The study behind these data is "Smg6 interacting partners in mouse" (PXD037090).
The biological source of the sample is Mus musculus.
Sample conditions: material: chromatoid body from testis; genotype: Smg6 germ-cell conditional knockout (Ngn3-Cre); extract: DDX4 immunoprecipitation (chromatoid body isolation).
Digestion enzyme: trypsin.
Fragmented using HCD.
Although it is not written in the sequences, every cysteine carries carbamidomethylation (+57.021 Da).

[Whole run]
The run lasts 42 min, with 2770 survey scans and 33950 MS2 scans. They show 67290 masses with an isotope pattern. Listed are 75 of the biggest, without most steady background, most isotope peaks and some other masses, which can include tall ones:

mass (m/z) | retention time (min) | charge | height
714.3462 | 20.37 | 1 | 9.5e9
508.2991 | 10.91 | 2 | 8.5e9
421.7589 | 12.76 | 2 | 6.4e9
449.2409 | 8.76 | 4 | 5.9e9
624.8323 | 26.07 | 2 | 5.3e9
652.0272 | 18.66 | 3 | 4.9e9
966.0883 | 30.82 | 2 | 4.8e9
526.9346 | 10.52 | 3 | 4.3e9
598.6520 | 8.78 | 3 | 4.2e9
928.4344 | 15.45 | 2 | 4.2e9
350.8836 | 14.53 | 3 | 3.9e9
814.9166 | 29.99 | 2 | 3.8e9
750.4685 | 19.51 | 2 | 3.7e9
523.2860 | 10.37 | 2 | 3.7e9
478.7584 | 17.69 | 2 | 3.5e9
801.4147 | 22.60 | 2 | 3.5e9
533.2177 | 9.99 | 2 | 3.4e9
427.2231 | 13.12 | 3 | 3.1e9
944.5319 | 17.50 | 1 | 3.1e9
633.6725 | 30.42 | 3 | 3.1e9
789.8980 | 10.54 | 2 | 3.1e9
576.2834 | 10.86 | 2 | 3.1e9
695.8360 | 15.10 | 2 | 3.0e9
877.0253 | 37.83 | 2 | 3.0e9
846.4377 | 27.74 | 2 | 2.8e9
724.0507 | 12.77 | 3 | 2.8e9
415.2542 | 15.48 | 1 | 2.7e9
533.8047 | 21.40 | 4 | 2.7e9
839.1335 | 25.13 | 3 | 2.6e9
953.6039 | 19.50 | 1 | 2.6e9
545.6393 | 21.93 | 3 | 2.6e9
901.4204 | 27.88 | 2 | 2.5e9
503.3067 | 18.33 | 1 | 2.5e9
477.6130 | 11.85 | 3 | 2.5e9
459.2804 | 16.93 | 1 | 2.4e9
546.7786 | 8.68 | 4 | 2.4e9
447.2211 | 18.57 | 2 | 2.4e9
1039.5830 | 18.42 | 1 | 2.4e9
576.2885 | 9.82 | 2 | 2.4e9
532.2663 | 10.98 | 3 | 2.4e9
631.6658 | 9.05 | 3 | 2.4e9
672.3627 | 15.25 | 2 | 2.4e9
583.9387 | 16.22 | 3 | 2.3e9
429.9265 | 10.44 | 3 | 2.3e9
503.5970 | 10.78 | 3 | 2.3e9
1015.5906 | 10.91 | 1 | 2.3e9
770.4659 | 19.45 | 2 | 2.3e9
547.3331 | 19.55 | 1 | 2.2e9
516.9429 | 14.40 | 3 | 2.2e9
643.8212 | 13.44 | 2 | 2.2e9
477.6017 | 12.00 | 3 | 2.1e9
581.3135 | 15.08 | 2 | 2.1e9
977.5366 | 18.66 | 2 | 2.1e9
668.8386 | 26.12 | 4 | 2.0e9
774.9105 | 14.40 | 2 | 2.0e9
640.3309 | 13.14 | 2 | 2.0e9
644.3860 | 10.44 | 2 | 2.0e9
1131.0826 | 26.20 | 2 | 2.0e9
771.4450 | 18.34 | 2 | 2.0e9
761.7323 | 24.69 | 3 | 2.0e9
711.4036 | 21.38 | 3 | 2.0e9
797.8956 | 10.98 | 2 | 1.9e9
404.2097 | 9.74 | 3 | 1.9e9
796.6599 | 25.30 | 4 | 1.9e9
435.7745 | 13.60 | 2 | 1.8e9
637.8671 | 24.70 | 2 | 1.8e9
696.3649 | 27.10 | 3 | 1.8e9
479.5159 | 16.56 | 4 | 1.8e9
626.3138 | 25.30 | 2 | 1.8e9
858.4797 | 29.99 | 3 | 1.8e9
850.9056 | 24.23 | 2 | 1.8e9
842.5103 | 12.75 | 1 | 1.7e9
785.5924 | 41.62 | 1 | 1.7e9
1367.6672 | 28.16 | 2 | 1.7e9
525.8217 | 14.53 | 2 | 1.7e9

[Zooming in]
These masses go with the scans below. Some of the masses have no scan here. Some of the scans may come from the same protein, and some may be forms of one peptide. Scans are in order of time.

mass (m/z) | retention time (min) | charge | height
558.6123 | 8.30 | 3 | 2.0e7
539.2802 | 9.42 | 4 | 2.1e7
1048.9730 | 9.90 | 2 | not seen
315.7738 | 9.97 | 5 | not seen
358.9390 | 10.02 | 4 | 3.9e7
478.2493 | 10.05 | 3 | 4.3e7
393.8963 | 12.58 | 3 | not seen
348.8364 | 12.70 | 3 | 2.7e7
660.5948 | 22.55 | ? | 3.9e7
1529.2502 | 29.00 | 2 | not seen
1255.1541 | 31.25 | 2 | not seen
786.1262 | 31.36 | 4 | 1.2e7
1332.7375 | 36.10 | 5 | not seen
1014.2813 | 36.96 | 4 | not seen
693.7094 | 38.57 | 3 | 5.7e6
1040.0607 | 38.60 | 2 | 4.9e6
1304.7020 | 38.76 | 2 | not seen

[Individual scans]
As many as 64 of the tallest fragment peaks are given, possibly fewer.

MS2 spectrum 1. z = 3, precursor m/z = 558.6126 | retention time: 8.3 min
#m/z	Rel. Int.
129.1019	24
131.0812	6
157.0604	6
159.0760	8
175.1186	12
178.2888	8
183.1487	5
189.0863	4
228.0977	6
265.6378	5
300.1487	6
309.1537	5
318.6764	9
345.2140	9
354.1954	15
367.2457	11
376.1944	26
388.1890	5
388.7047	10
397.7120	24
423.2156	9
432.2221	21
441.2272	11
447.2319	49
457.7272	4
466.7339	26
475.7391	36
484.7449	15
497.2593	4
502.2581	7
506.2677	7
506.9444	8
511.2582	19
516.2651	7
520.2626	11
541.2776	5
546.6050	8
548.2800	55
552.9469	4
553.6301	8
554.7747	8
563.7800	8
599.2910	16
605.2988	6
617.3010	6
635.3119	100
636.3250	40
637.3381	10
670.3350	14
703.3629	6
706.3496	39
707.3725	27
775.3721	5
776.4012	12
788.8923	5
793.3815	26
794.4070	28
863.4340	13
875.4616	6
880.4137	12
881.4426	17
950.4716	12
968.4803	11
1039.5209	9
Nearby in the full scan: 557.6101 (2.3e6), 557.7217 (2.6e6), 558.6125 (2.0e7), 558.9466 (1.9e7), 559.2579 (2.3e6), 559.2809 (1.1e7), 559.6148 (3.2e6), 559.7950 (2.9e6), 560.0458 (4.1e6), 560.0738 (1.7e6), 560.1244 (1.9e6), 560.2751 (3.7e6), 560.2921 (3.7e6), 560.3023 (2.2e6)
Plausible peptides:
1) PLRPGDASSSASTASNR, 0.99
Assignments: {"131.0812": "internal AS-CO", "159.0760": "internal AS", "175.1186": "y1", "183.1487": "a2", "189.0863": "internal ST", "265.6378": "y5-H2O++", "309.1537": "y6-H2O++", "318.6764": "b6++", "354.1954": "b7++", "367.2457": "b3", "376.1944": "y3", "388.1890": "y8-H2O++", "388.7047": "b8-H2O++", "397.7120": "b8++", "432.2221": "b9-H2O++", "441.2272": "b9++", "447.2319": "y4", "475.7391": "b10-H2O++", "484.7449": "b10++", "511.2582": "b11-H2O++", "520.2626": "b11++", "548.2800": "y5", "554.7747": "b12-H2O++", "563.7800": "b12++", "605.2988": "b13-H2O++", "617.3010": "y6-H2O", "635.3119": "y6", "706.3496": "y7", "775.3721": "y8-H2O", "776.4012": "b8-H2O", "788.8923": "y16++", "793.3815": "y8", "863.4340": "b9-H2O", "880.4137": "y9", "881.4426": "b9", "950.4716": "b10-H2O", "968.4803": "b10", "1039.5209": "b11"}

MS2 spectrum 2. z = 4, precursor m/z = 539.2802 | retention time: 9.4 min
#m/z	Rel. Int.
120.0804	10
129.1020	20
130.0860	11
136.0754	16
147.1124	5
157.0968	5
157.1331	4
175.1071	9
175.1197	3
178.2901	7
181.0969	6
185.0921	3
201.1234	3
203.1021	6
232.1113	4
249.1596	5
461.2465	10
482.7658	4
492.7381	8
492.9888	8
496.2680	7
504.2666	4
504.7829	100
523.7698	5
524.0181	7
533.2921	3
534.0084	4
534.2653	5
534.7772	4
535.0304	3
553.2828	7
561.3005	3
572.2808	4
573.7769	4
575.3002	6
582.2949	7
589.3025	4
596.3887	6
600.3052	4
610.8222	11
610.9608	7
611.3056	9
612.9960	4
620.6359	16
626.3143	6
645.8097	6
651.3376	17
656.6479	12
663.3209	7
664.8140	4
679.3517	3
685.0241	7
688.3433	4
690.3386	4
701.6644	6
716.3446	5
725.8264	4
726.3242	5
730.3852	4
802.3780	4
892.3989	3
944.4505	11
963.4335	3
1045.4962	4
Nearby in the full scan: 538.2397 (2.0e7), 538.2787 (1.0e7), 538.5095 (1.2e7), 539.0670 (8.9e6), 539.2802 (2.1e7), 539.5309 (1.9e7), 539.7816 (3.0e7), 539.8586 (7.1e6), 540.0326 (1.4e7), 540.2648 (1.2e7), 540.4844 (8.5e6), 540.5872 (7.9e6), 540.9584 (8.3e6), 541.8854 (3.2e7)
Plausible peptides:
1) TTDLSCKKPDPPRTPSTPR, 0.90
Assignments: {"175.1071": "a2", "175.1197": "y1", "185.0921": "b2-H2O", "203.1021": "b2", "496.2680": "y9-NH3++", "504.7829": "y9++", "534.7772": "precursor-H2O++++", "535.0304": "precursor-H2O++++ 13C", "573.7769": "b10++", "575.3002": "y15+++", "610.8222": "y11++", "612.9960": "y16+++", "651.3376": "y17+++", "685.0241": "y18+++"}

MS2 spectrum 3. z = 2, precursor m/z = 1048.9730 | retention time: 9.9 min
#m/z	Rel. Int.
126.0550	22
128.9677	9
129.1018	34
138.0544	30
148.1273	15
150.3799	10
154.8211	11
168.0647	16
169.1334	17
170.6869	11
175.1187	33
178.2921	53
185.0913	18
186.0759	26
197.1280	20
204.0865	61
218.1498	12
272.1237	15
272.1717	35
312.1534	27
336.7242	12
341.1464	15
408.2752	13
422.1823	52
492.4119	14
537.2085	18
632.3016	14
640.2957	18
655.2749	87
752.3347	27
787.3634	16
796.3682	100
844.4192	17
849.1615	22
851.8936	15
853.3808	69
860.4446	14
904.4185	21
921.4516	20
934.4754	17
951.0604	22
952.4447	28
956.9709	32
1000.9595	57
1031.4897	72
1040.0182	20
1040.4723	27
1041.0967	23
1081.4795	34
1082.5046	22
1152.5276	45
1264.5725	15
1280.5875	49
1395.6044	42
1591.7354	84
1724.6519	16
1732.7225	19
Plausible peptides:
1) TTSSEPVDQAEVTSKDCSR, 0.99
Assignments: {"169.1334": "internal PV-CO", "175.1187": "y1", "185.0913": "b2-H2O", "197.1280": "internal PV", "272.1237": "b3-H2O", "312.1534": "internal PVD", "422.1823": "y3", "537.2085": "y4", "640.2957": "internal PVDQAE", "752.3347": "y6", "787.3634": "y14-H2O++", "796.3682": "y14++", "851.8936": "y15-H2O++", "853.3808": "y7", "904.4185": "y16++", "952.4447": "y8", "1081.4795": "y9", "1152.5276": "y10", "1280.5875": "y11", "1395.6044": "y12", "1591.7354": "y14"}

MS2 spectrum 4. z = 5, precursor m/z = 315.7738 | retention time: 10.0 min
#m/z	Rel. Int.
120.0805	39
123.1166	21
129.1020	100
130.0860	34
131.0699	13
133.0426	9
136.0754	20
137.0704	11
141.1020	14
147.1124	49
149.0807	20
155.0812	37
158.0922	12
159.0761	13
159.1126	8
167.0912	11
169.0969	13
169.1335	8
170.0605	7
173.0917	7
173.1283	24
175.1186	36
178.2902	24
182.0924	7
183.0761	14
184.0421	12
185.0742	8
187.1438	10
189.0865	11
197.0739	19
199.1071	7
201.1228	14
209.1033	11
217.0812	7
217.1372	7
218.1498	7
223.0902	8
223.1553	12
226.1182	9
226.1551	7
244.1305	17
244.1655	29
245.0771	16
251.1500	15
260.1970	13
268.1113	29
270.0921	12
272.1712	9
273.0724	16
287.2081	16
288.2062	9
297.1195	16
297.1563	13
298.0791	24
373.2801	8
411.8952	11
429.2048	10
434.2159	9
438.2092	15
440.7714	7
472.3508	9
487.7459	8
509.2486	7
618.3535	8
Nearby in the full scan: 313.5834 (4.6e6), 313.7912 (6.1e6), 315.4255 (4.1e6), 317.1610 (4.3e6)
Plausible peptides: none found

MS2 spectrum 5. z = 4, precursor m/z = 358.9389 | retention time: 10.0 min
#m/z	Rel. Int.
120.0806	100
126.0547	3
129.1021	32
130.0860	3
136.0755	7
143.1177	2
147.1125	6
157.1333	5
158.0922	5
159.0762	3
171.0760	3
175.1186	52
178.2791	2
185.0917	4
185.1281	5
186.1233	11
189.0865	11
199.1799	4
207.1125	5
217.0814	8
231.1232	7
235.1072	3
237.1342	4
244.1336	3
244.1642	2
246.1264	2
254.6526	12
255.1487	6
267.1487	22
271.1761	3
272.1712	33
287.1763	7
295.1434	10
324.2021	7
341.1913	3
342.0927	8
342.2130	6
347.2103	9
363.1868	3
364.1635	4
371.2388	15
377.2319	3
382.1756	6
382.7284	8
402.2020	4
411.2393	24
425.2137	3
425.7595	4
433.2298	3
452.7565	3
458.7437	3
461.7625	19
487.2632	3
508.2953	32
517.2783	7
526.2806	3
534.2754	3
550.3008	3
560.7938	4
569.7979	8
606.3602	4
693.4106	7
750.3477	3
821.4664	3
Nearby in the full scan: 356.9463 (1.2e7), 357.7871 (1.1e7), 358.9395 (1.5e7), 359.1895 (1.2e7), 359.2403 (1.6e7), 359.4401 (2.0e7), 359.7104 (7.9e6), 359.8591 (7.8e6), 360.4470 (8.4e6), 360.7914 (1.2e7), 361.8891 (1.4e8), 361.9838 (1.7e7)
Plausible peptides:
1) FFSETGAGKHVPR, 0.99
Assignments: {"120.0806": "immonium F", "158.0922": "y1-NH3", "159.0762": "internal TG", "175.1186": "y1", "186.1233": "y3++", "189.0865": "internal SE-CO", "207.1125": "internal FS-CO", "217.0814": "internal SE", "235.1072": "internal FS", "237.1342": "internal HV", "254.6526": "y4++", "267.1487": "a2", "272.1712": "y2", "295.1434": "b2", "347.2103": "y6++", "364.1635": "b3-H2O", "371.2388": "y3", "382.1756": "b3", "382.7284": "y7++", "411.2393": "y8++", "452.7565": "y9-H2O++", "461.7625": "y9++", "508.2953": "y4", "517.2783": "y10-H2O++", "526.2806": "y10++", "560.7938": "y11-H2O++", "569.7979": "y11++", "693.4106": "y6", "821.4664": "y8"}

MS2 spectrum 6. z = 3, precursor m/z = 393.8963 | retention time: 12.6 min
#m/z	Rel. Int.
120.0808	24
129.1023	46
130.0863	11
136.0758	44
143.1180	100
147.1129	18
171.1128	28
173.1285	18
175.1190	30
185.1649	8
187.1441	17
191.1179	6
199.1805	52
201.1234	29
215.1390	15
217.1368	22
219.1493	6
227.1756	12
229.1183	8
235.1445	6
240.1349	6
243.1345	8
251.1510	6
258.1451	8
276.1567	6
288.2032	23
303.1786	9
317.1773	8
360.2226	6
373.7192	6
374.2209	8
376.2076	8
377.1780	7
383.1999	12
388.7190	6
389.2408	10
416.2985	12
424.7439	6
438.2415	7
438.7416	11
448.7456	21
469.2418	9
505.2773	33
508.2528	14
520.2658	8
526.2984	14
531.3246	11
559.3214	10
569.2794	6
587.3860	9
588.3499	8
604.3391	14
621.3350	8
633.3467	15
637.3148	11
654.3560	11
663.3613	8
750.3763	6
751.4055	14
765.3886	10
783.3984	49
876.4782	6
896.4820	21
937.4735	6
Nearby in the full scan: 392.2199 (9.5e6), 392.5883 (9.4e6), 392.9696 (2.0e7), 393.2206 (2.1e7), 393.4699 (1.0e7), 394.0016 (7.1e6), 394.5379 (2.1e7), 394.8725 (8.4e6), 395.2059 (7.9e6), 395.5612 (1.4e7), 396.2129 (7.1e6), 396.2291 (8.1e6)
Plausible peptides:
1) AVLLEQHLEK, 0.99
Assignments: {"129.1023": "y1-H2O", "130.0863": "y1-NH3", "143.1180": "a2", "147.1129": "y1", "171.1128": "b2", "258.1451": "y2-H2O", "276.1567": "y2", "383.1999": "y6-H2O++", "389.2408": "y3", "448.7456": "y7++", "508.2528": "internal LEQH", "526.2984": "y4", "654.3560": "y5", "765.3886": "y6-H2O", "783.3984": "y6", "896.4820": "y7"}
Probably co-isolated: HRPELIEYDKLR/4 at m/z 392.97, with y1 175.1190, y2 288.2032, y3 416.2985, b4 520.2658, y4 531.3246, b5 633.3467

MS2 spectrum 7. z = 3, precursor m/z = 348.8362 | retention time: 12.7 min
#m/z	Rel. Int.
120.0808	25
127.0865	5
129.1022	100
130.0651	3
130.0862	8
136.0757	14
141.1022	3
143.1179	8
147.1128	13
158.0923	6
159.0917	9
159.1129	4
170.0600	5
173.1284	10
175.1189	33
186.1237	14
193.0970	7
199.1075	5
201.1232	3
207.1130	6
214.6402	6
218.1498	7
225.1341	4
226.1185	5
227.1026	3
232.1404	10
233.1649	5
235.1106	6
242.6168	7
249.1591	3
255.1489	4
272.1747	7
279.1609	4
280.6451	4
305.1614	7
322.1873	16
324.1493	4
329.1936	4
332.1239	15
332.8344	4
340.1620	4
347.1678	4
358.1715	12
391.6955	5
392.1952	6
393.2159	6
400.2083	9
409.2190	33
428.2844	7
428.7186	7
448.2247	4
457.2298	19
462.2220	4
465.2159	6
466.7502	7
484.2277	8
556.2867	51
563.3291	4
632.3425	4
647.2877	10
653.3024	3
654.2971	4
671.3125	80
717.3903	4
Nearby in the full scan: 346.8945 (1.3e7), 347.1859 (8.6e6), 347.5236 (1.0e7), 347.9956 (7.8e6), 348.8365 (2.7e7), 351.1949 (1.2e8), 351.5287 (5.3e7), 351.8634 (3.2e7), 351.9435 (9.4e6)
Plausible peptides:
1) MGGKDFSFR, 0.99
Assignments: {"120.0808": "immonium F", "158.0923": "y1-NH3", "175.1189": "y1", "186.1237": "internal GK", "305.1614": "y2-NH3", "322.1873": "y2", "358.1715": "internal GGKD", "391.6955": "y6-NH3++", "392.1952": "y3-NH3", "400.2083": "y6++", "409.2190": "y3", "428.7186": "y7++", "448.2247": "y8-H2O++", "457.2298": "y8++", "556.2867": "y4", "653.3024": "y5-H2O", "671.3125": "y5"}

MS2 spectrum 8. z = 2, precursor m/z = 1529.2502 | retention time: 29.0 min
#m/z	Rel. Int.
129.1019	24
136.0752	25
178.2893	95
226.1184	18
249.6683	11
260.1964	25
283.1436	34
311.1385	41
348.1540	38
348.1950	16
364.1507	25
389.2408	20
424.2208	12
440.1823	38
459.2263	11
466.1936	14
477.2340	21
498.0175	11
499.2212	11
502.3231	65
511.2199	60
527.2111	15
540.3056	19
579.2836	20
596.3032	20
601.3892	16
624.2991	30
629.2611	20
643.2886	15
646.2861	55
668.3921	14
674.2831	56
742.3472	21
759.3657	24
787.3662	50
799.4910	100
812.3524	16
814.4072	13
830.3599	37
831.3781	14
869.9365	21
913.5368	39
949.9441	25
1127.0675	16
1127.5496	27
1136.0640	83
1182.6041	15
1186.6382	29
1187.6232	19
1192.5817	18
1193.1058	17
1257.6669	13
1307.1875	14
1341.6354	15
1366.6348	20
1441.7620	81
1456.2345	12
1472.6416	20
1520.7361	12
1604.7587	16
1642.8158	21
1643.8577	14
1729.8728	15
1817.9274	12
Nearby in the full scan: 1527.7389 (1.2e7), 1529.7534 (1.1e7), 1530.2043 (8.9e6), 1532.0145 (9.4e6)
Plausible peptides:
1) YFEAYLPQGTASSSNPSACLNPTVLEKI, 0.99
Assignments: {"136.0752": "immonium Y", "226.1184": "internal PQ", "260.1964": "y2", "283.1436": "a2", "311.1385": "b2", "348.1540": "internal FEA", "364.1507": "internal EAY", "389.2408": "y3", "440.1823": "b3", "477.2340": "internal EAYL", "502.3231": "y4", "511.2199": "b4", "540.3056": "internal PTVLE", "601.3892": "y5", "643.2886": "internal PSACLN", "646.2861": "a5", "668.3921": "internal PTVLEK", "674.2831": "b5", "759.3657": "a6", "787.3662": "b6", "799.4910": "y7", "913.5368": "y8", "1127.0675": "y22-H2O++", "1127.5496": "y22-NH3++", "1136.0640": "y22++", "1186.6382": "y10", "1257.6669": "y11", "1441.7620": "y13", "1520.7361": "precursor-NH3++", "1642.8158": "y15", "1729.8728": "y16"}

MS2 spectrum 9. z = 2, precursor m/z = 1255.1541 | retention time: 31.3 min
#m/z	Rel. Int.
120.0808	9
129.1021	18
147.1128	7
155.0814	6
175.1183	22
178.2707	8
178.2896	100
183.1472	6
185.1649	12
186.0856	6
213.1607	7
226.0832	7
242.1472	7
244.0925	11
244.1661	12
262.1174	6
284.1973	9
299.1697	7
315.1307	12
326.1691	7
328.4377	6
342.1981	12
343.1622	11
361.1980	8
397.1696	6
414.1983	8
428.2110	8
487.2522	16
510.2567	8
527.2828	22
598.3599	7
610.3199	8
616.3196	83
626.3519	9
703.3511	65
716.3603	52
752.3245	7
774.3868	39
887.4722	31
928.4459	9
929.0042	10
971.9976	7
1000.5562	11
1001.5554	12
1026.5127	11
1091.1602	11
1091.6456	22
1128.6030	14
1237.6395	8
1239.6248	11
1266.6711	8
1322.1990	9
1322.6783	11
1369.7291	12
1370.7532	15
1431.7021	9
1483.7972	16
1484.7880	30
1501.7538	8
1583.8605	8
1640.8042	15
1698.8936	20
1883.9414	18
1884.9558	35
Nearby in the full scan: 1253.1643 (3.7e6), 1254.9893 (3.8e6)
Plausible peptides:
1) VLANEVGEDVNIQQLLASPGTWR, 0.99
Assignments: {"175.1183": "y1", "185.1649": "a2", "213.1607": "b2", "284.1973": "b3", "299.1697": "internal LAN", "315.1307": "internal ANE", "343.1622": "internal NEV", "361.1980": "y2", "414.1983": "internal ANEV", "428.2110": "internal LANE", "510.2567": "b5-NH3", "527.2828": "b5", "616.3196": "y5", "626.3519": "b6", "703.3511": "y6", "774.3868": "y7", "887.4722": "y8", "1000.5562": "y9", "1001.5554": "y9 13C", "1026.5127": "b10", "1128.6030": "y10", "1483.7972": "y13", "1883.9414": "y17", "1884.9558": "y17 13C"}

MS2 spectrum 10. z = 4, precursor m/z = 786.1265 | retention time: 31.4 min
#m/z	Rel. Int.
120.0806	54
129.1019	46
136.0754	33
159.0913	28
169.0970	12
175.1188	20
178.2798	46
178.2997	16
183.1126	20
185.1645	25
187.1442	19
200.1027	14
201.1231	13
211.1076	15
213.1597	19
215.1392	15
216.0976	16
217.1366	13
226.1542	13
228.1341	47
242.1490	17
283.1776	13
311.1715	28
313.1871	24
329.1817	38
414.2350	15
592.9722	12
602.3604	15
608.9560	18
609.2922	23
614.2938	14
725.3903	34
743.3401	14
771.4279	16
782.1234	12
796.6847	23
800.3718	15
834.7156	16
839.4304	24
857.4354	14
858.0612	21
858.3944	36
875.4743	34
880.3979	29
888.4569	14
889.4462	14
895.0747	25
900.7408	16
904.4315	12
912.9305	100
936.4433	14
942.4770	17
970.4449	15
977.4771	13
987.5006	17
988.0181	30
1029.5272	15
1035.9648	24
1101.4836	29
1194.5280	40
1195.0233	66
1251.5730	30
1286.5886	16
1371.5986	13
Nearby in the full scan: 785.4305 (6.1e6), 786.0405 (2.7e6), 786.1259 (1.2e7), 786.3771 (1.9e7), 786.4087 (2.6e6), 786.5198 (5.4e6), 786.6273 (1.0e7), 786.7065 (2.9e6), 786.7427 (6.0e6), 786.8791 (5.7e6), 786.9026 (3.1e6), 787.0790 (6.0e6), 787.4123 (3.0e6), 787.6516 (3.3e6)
Plausible peptides:
1) INTLQAIWMMDPKDISEFQHEEFYR, 0.99
Assignments: {"120.0806": "immonium F", "136.0754": "immonium Y", "159.0913": "immonium W", "175.1188": "y1", "183.1126": "internal IS-H2O", "187.1442": "internal TL-CO", "200.1027": "internal QA", "201.1231": "internal IS", "211.1076": "b2-NH3", "215.1392": "internal TL", "216.0976": "internal NT", "226.1542": "internal PK", "228.1341": "b2", "242.1490": "internal LQ", "311.1715": "b3-H2O", "313.1871": "internal LQA", "329.1817": "b3", "414.2350": "internal TLQA", "608.9560": "y14+++", "609.2922": "y14+++ 13C", "614.2938": "y4", "743.3401": "y5", "796.6847": "y18+++", "858.0612": "y20+++", "858.3944": "y20+++ 13C", "880.3979": "y6", "900.7408": "y21+++", "912.9305": "y14++", "970.4449": "y15++", "1035.9648": "y16++", "1101.4836": "y17++", "1194.5280": "y18++", "1195.0233": "y18++ 13C", "1286.5886": "y20++", "1371.5986": "y10"}

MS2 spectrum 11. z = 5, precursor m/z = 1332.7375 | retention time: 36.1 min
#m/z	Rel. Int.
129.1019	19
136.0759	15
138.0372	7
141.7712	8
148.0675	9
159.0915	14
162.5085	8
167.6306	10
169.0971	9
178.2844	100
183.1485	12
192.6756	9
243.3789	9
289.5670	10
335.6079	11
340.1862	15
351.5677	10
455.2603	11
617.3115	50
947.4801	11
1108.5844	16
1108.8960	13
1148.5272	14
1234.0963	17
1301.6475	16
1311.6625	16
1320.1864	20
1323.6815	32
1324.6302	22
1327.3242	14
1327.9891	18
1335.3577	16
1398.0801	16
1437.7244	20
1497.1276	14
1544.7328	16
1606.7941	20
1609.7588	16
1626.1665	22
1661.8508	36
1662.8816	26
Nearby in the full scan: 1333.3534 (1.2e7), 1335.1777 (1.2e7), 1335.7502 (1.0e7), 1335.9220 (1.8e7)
Plausible peptides: none found

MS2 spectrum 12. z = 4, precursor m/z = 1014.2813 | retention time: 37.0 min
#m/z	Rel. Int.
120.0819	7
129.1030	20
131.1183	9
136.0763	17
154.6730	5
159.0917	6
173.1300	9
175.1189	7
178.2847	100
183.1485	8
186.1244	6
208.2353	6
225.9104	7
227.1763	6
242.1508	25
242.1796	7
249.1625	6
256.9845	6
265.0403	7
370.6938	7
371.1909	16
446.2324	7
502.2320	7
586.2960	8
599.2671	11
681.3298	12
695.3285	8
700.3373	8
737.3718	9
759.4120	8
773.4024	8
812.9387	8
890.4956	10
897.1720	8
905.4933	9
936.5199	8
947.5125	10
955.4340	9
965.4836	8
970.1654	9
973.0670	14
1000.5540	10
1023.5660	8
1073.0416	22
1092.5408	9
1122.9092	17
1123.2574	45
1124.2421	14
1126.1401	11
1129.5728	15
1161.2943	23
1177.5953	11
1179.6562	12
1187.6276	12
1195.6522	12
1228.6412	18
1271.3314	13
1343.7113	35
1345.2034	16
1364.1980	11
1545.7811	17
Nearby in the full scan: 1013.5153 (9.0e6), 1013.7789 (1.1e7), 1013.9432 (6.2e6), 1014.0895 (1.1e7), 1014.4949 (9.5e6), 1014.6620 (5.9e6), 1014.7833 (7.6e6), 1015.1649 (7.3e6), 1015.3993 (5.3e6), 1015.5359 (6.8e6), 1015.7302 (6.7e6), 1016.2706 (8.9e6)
Plausible peptides: none found

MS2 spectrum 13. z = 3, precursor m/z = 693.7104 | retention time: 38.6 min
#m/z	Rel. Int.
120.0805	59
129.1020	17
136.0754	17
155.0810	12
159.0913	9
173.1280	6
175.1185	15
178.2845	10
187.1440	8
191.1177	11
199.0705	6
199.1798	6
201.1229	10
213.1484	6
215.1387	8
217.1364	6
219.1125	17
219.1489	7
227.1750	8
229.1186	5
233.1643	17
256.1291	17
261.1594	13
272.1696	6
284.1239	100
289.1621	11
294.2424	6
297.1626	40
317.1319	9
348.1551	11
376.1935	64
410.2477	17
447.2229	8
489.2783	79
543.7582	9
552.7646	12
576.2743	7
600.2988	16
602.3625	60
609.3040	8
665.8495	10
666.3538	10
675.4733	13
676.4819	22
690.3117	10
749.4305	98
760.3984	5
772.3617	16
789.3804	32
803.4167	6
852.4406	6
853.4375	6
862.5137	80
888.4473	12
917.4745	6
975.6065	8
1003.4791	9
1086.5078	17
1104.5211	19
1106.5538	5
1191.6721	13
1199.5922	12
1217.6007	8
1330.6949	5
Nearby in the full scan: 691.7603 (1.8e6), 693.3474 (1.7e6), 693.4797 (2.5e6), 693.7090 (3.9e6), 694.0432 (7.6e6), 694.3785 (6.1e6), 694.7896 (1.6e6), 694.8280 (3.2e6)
Plausible peptides:
1) FAEVENVVDTILFLLSNR, 0.99
Assignments: {"120.0805": "immonium F", "173.1280": "internal LS-CO", "175.1185": "y1", "187.1440": "internal TI-CO", "191.1177": "a2", "199.1798": "internal IL-CO", "201.1229": "internal LS", "215.1387": "internal TI", "219.1125": "b2", "227.1750": "internal IL", "229.1186": "internal EV", "233.1643": "internal LF-CO", "261.1594": "internal LF", "289.1621": "y2", "348.1551": "b3", "376.1935": "y3", "447.2229": "b4", "489.2783": "y4", "602.3625": "y5", "690.3117": "b6", "749.4305": "y6", "789.3804": "b7", "862.5137": "y7", "888.4473": "b8", "975.6065": "y8", "1003.4791": "b9", "1086.5078": "b10-H2O", "1104.5211": "b10", "1191.6721": "y10", "1199.5922": "b11-H2O", "1217.6007": "b11", "1330.6949": "b12"}

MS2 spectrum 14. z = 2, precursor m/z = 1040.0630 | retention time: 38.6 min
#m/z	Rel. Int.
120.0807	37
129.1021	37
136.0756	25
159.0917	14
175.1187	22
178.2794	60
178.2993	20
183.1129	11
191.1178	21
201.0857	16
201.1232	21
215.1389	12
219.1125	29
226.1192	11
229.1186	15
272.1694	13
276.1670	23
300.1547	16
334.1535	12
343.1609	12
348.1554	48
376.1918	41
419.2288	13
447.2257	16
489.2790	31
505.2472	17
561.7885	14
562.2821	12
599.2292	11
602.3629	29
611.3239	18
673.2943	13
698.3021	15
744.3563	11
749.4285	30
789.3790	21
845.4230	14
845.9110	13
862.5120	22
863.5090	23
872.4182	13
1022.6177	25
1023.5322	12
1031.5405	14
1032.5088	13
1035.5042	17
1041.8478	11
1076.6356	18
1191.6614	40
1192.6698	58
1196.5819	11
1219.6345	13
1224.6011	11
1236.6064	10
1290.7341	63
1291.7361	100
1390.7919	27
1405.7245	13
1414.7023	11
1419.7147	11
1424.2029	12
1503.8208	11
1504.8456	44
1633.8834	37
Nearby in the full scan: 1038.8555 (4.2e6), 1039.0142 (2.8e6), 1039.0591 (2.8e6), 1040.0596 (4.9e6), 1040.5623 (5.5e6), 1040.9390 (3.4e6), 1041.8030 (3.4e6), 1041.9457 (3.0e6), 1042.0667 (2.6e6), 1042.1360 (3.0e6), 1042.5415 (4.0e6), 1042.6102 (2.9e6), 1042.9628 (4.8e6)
Same neutral mass as scan 13, at another charge and at about the same time. Recurring here: that scan's b7, y1, y3, y4, y5, y6, y7 and y10.
Plausible peptides:
1) FAEVENVVDTILFLLSNR, 0.99
Assignments: {"120.0807": "immonium F", "175.1187": "y1", "191.1178": "a2", "219.1125": "b2", "300.1547": "internal AEV", "343.1609": "internal VEN", "348.1554": "b3", "376.1918": "y3", "419.2288": "a4", "447.2257": "b4", "489.2790": "y4", "602.3629": "y5", "673.2943": "b6-NH3", "749.4285": "y6", "789.3790": "b7", "862.5120": "y7", "863.5090": "y7 13C", "1031.5405": "precursor-NH3++", "1076.6356": "y9", "1191.6614": "y10", "1192.6698": "y10 13C", "1290.7341": "y11"}

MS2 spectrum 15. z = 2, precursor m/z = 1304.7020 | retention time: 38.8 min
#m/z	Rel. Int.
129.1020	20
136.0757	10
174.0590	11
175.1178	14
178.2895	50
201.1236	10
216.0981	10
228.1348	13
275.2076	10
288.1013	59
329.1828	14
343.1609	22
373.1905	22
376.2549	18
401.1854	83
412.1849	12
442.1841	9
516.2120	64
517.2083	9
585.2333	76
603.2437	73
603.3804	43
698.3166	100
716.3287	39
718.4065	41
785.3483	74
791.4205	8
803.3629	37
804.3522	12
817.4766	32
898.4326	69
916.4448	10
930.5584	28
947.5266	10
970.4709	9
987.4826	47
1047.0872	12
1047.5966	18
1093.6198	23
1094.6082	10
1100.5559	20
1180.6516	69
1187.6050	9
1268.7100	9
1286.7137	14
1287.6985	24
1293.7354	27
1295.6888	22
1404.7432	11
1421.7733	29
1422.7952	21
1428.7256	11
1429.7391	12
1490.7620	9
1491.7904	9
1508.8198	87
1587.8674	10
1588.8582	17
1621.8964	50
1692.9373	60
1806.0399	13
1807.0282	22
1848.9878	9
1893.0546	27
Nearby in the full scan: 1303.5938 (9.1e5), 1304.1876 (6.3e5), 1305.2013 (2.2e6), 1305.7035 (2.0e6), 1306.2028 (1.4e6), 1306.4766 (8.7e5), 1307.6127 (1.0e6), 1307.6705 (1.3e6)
Plausible peptides:
1) [+42.0106]-MNLDSLSLALSQISYLVDNLTKK, 0.99
Assignments: {"129.1020": "y1-H2O", "136.0757": "immonium Y", "174.0590": "b1", "201.1236": "internal SL", "216.0981": "internal SQ", "228.1348": "internal NL", "275.2076": "y2", "288.1013": "b2", "329.1828": "internal LSQ", "343.1609": "internal NLD", "373.1905": "a3", "376.2549": "y3", "401.1854": "b3", "516.2120": "b4", "585.2333": "b5-H2O", "603.2437": "b5", "603.3804": "y5", "698.3166": "b6-H2O", "716.3287": "b6", "718.4065": "y6", "785.3483": "b7-H2O", "803.3629": "b7", "817.4766": "y7", "898.4326": "b8-H2O", "916.4448": "b8", "930.5584": "y8", "987.4826": "b9", "1047.0872": "y19++", "1047.5966": "y19++ 13C", "1093.6198": "y9", "1100.5559": "b10", "1180.6516": "y10", "1187.6050": "b11", "1293.7354": "y11", "1295.6888": "precursor-H2O++", "1421.7733": "y12", "1428.7256": "b13", "1429.7391": "b13 13C", "1491.7904": "y13-NH3", "1508.8198": "y13", "1621.8964": "y14", "1692.9373": "y15", "1806.0399": "y16", "1807.0282": "y16 13C", "1893.0546": "y17"}

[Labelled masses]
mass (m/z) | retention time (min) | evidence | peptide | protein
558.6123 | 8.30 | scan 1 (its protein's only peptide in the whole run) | PLRPGDASSSASTASNR | Cfap45 (rests on one peptide)
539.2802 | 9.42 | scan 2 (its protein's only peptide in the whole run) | TTDLSCKKPDPPRTPSTPR | Tcea2 (rests on one peptide)
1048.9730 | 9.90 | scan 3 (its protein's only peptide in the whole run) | TTSSEPVDQAEVTSKDCSR | Wtap (rests on one peptide)
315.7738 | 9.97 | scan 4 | unassigned | -
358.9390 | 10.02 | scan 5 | FFSETGAGKHVPR | Tuba3a (or a close relative)
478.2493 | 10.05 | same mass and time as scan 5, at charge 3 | FFSETGAGKHVPR | Tuba3a (or a close relative)
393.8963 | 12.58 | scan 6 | AVLLEQHLEK | Ccdc13
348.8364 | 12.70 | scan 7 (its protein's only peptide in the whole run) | MGGKDFSFR | Atl3 (rests on one peptide)
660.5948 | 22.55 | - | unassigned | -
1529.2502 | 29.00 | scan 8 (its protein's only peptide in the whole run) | YFEAYLPQGTASSSNPSACLNPTVLEKI | Dnph1 (rests on one peptide)
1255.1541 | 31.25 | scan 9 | VLANEVGEDVNIQQLLASPGTWR | Ccdc13
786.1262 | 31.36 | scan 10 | INTLQAIWMMDPKDISEFQHEEFYR | Trap1
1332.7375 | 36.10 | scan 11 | unassigned | -
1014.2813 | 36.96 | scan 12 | unassigned | -
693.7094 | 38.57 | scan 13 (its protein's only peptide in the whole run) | FAEVENVVDTILFLLSNR | Dcxr (rests on one peptide)
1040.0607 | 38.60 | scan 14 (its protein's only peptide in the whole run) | FAEVENVVDTILFLLSNR | Dcxr (rests on one peptide)
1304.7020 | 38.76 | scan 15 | [+42.0106]-MNLDSLSLALSQISYLVDNLTKK | Cnot1

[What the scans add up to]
- Scans 6 and 9: 2 peptides of Coiled-coil domain-containing protein 13 (Ccdc13, D3YV10). These scans cover residues 241-263 and 591-600 of its 709 residues.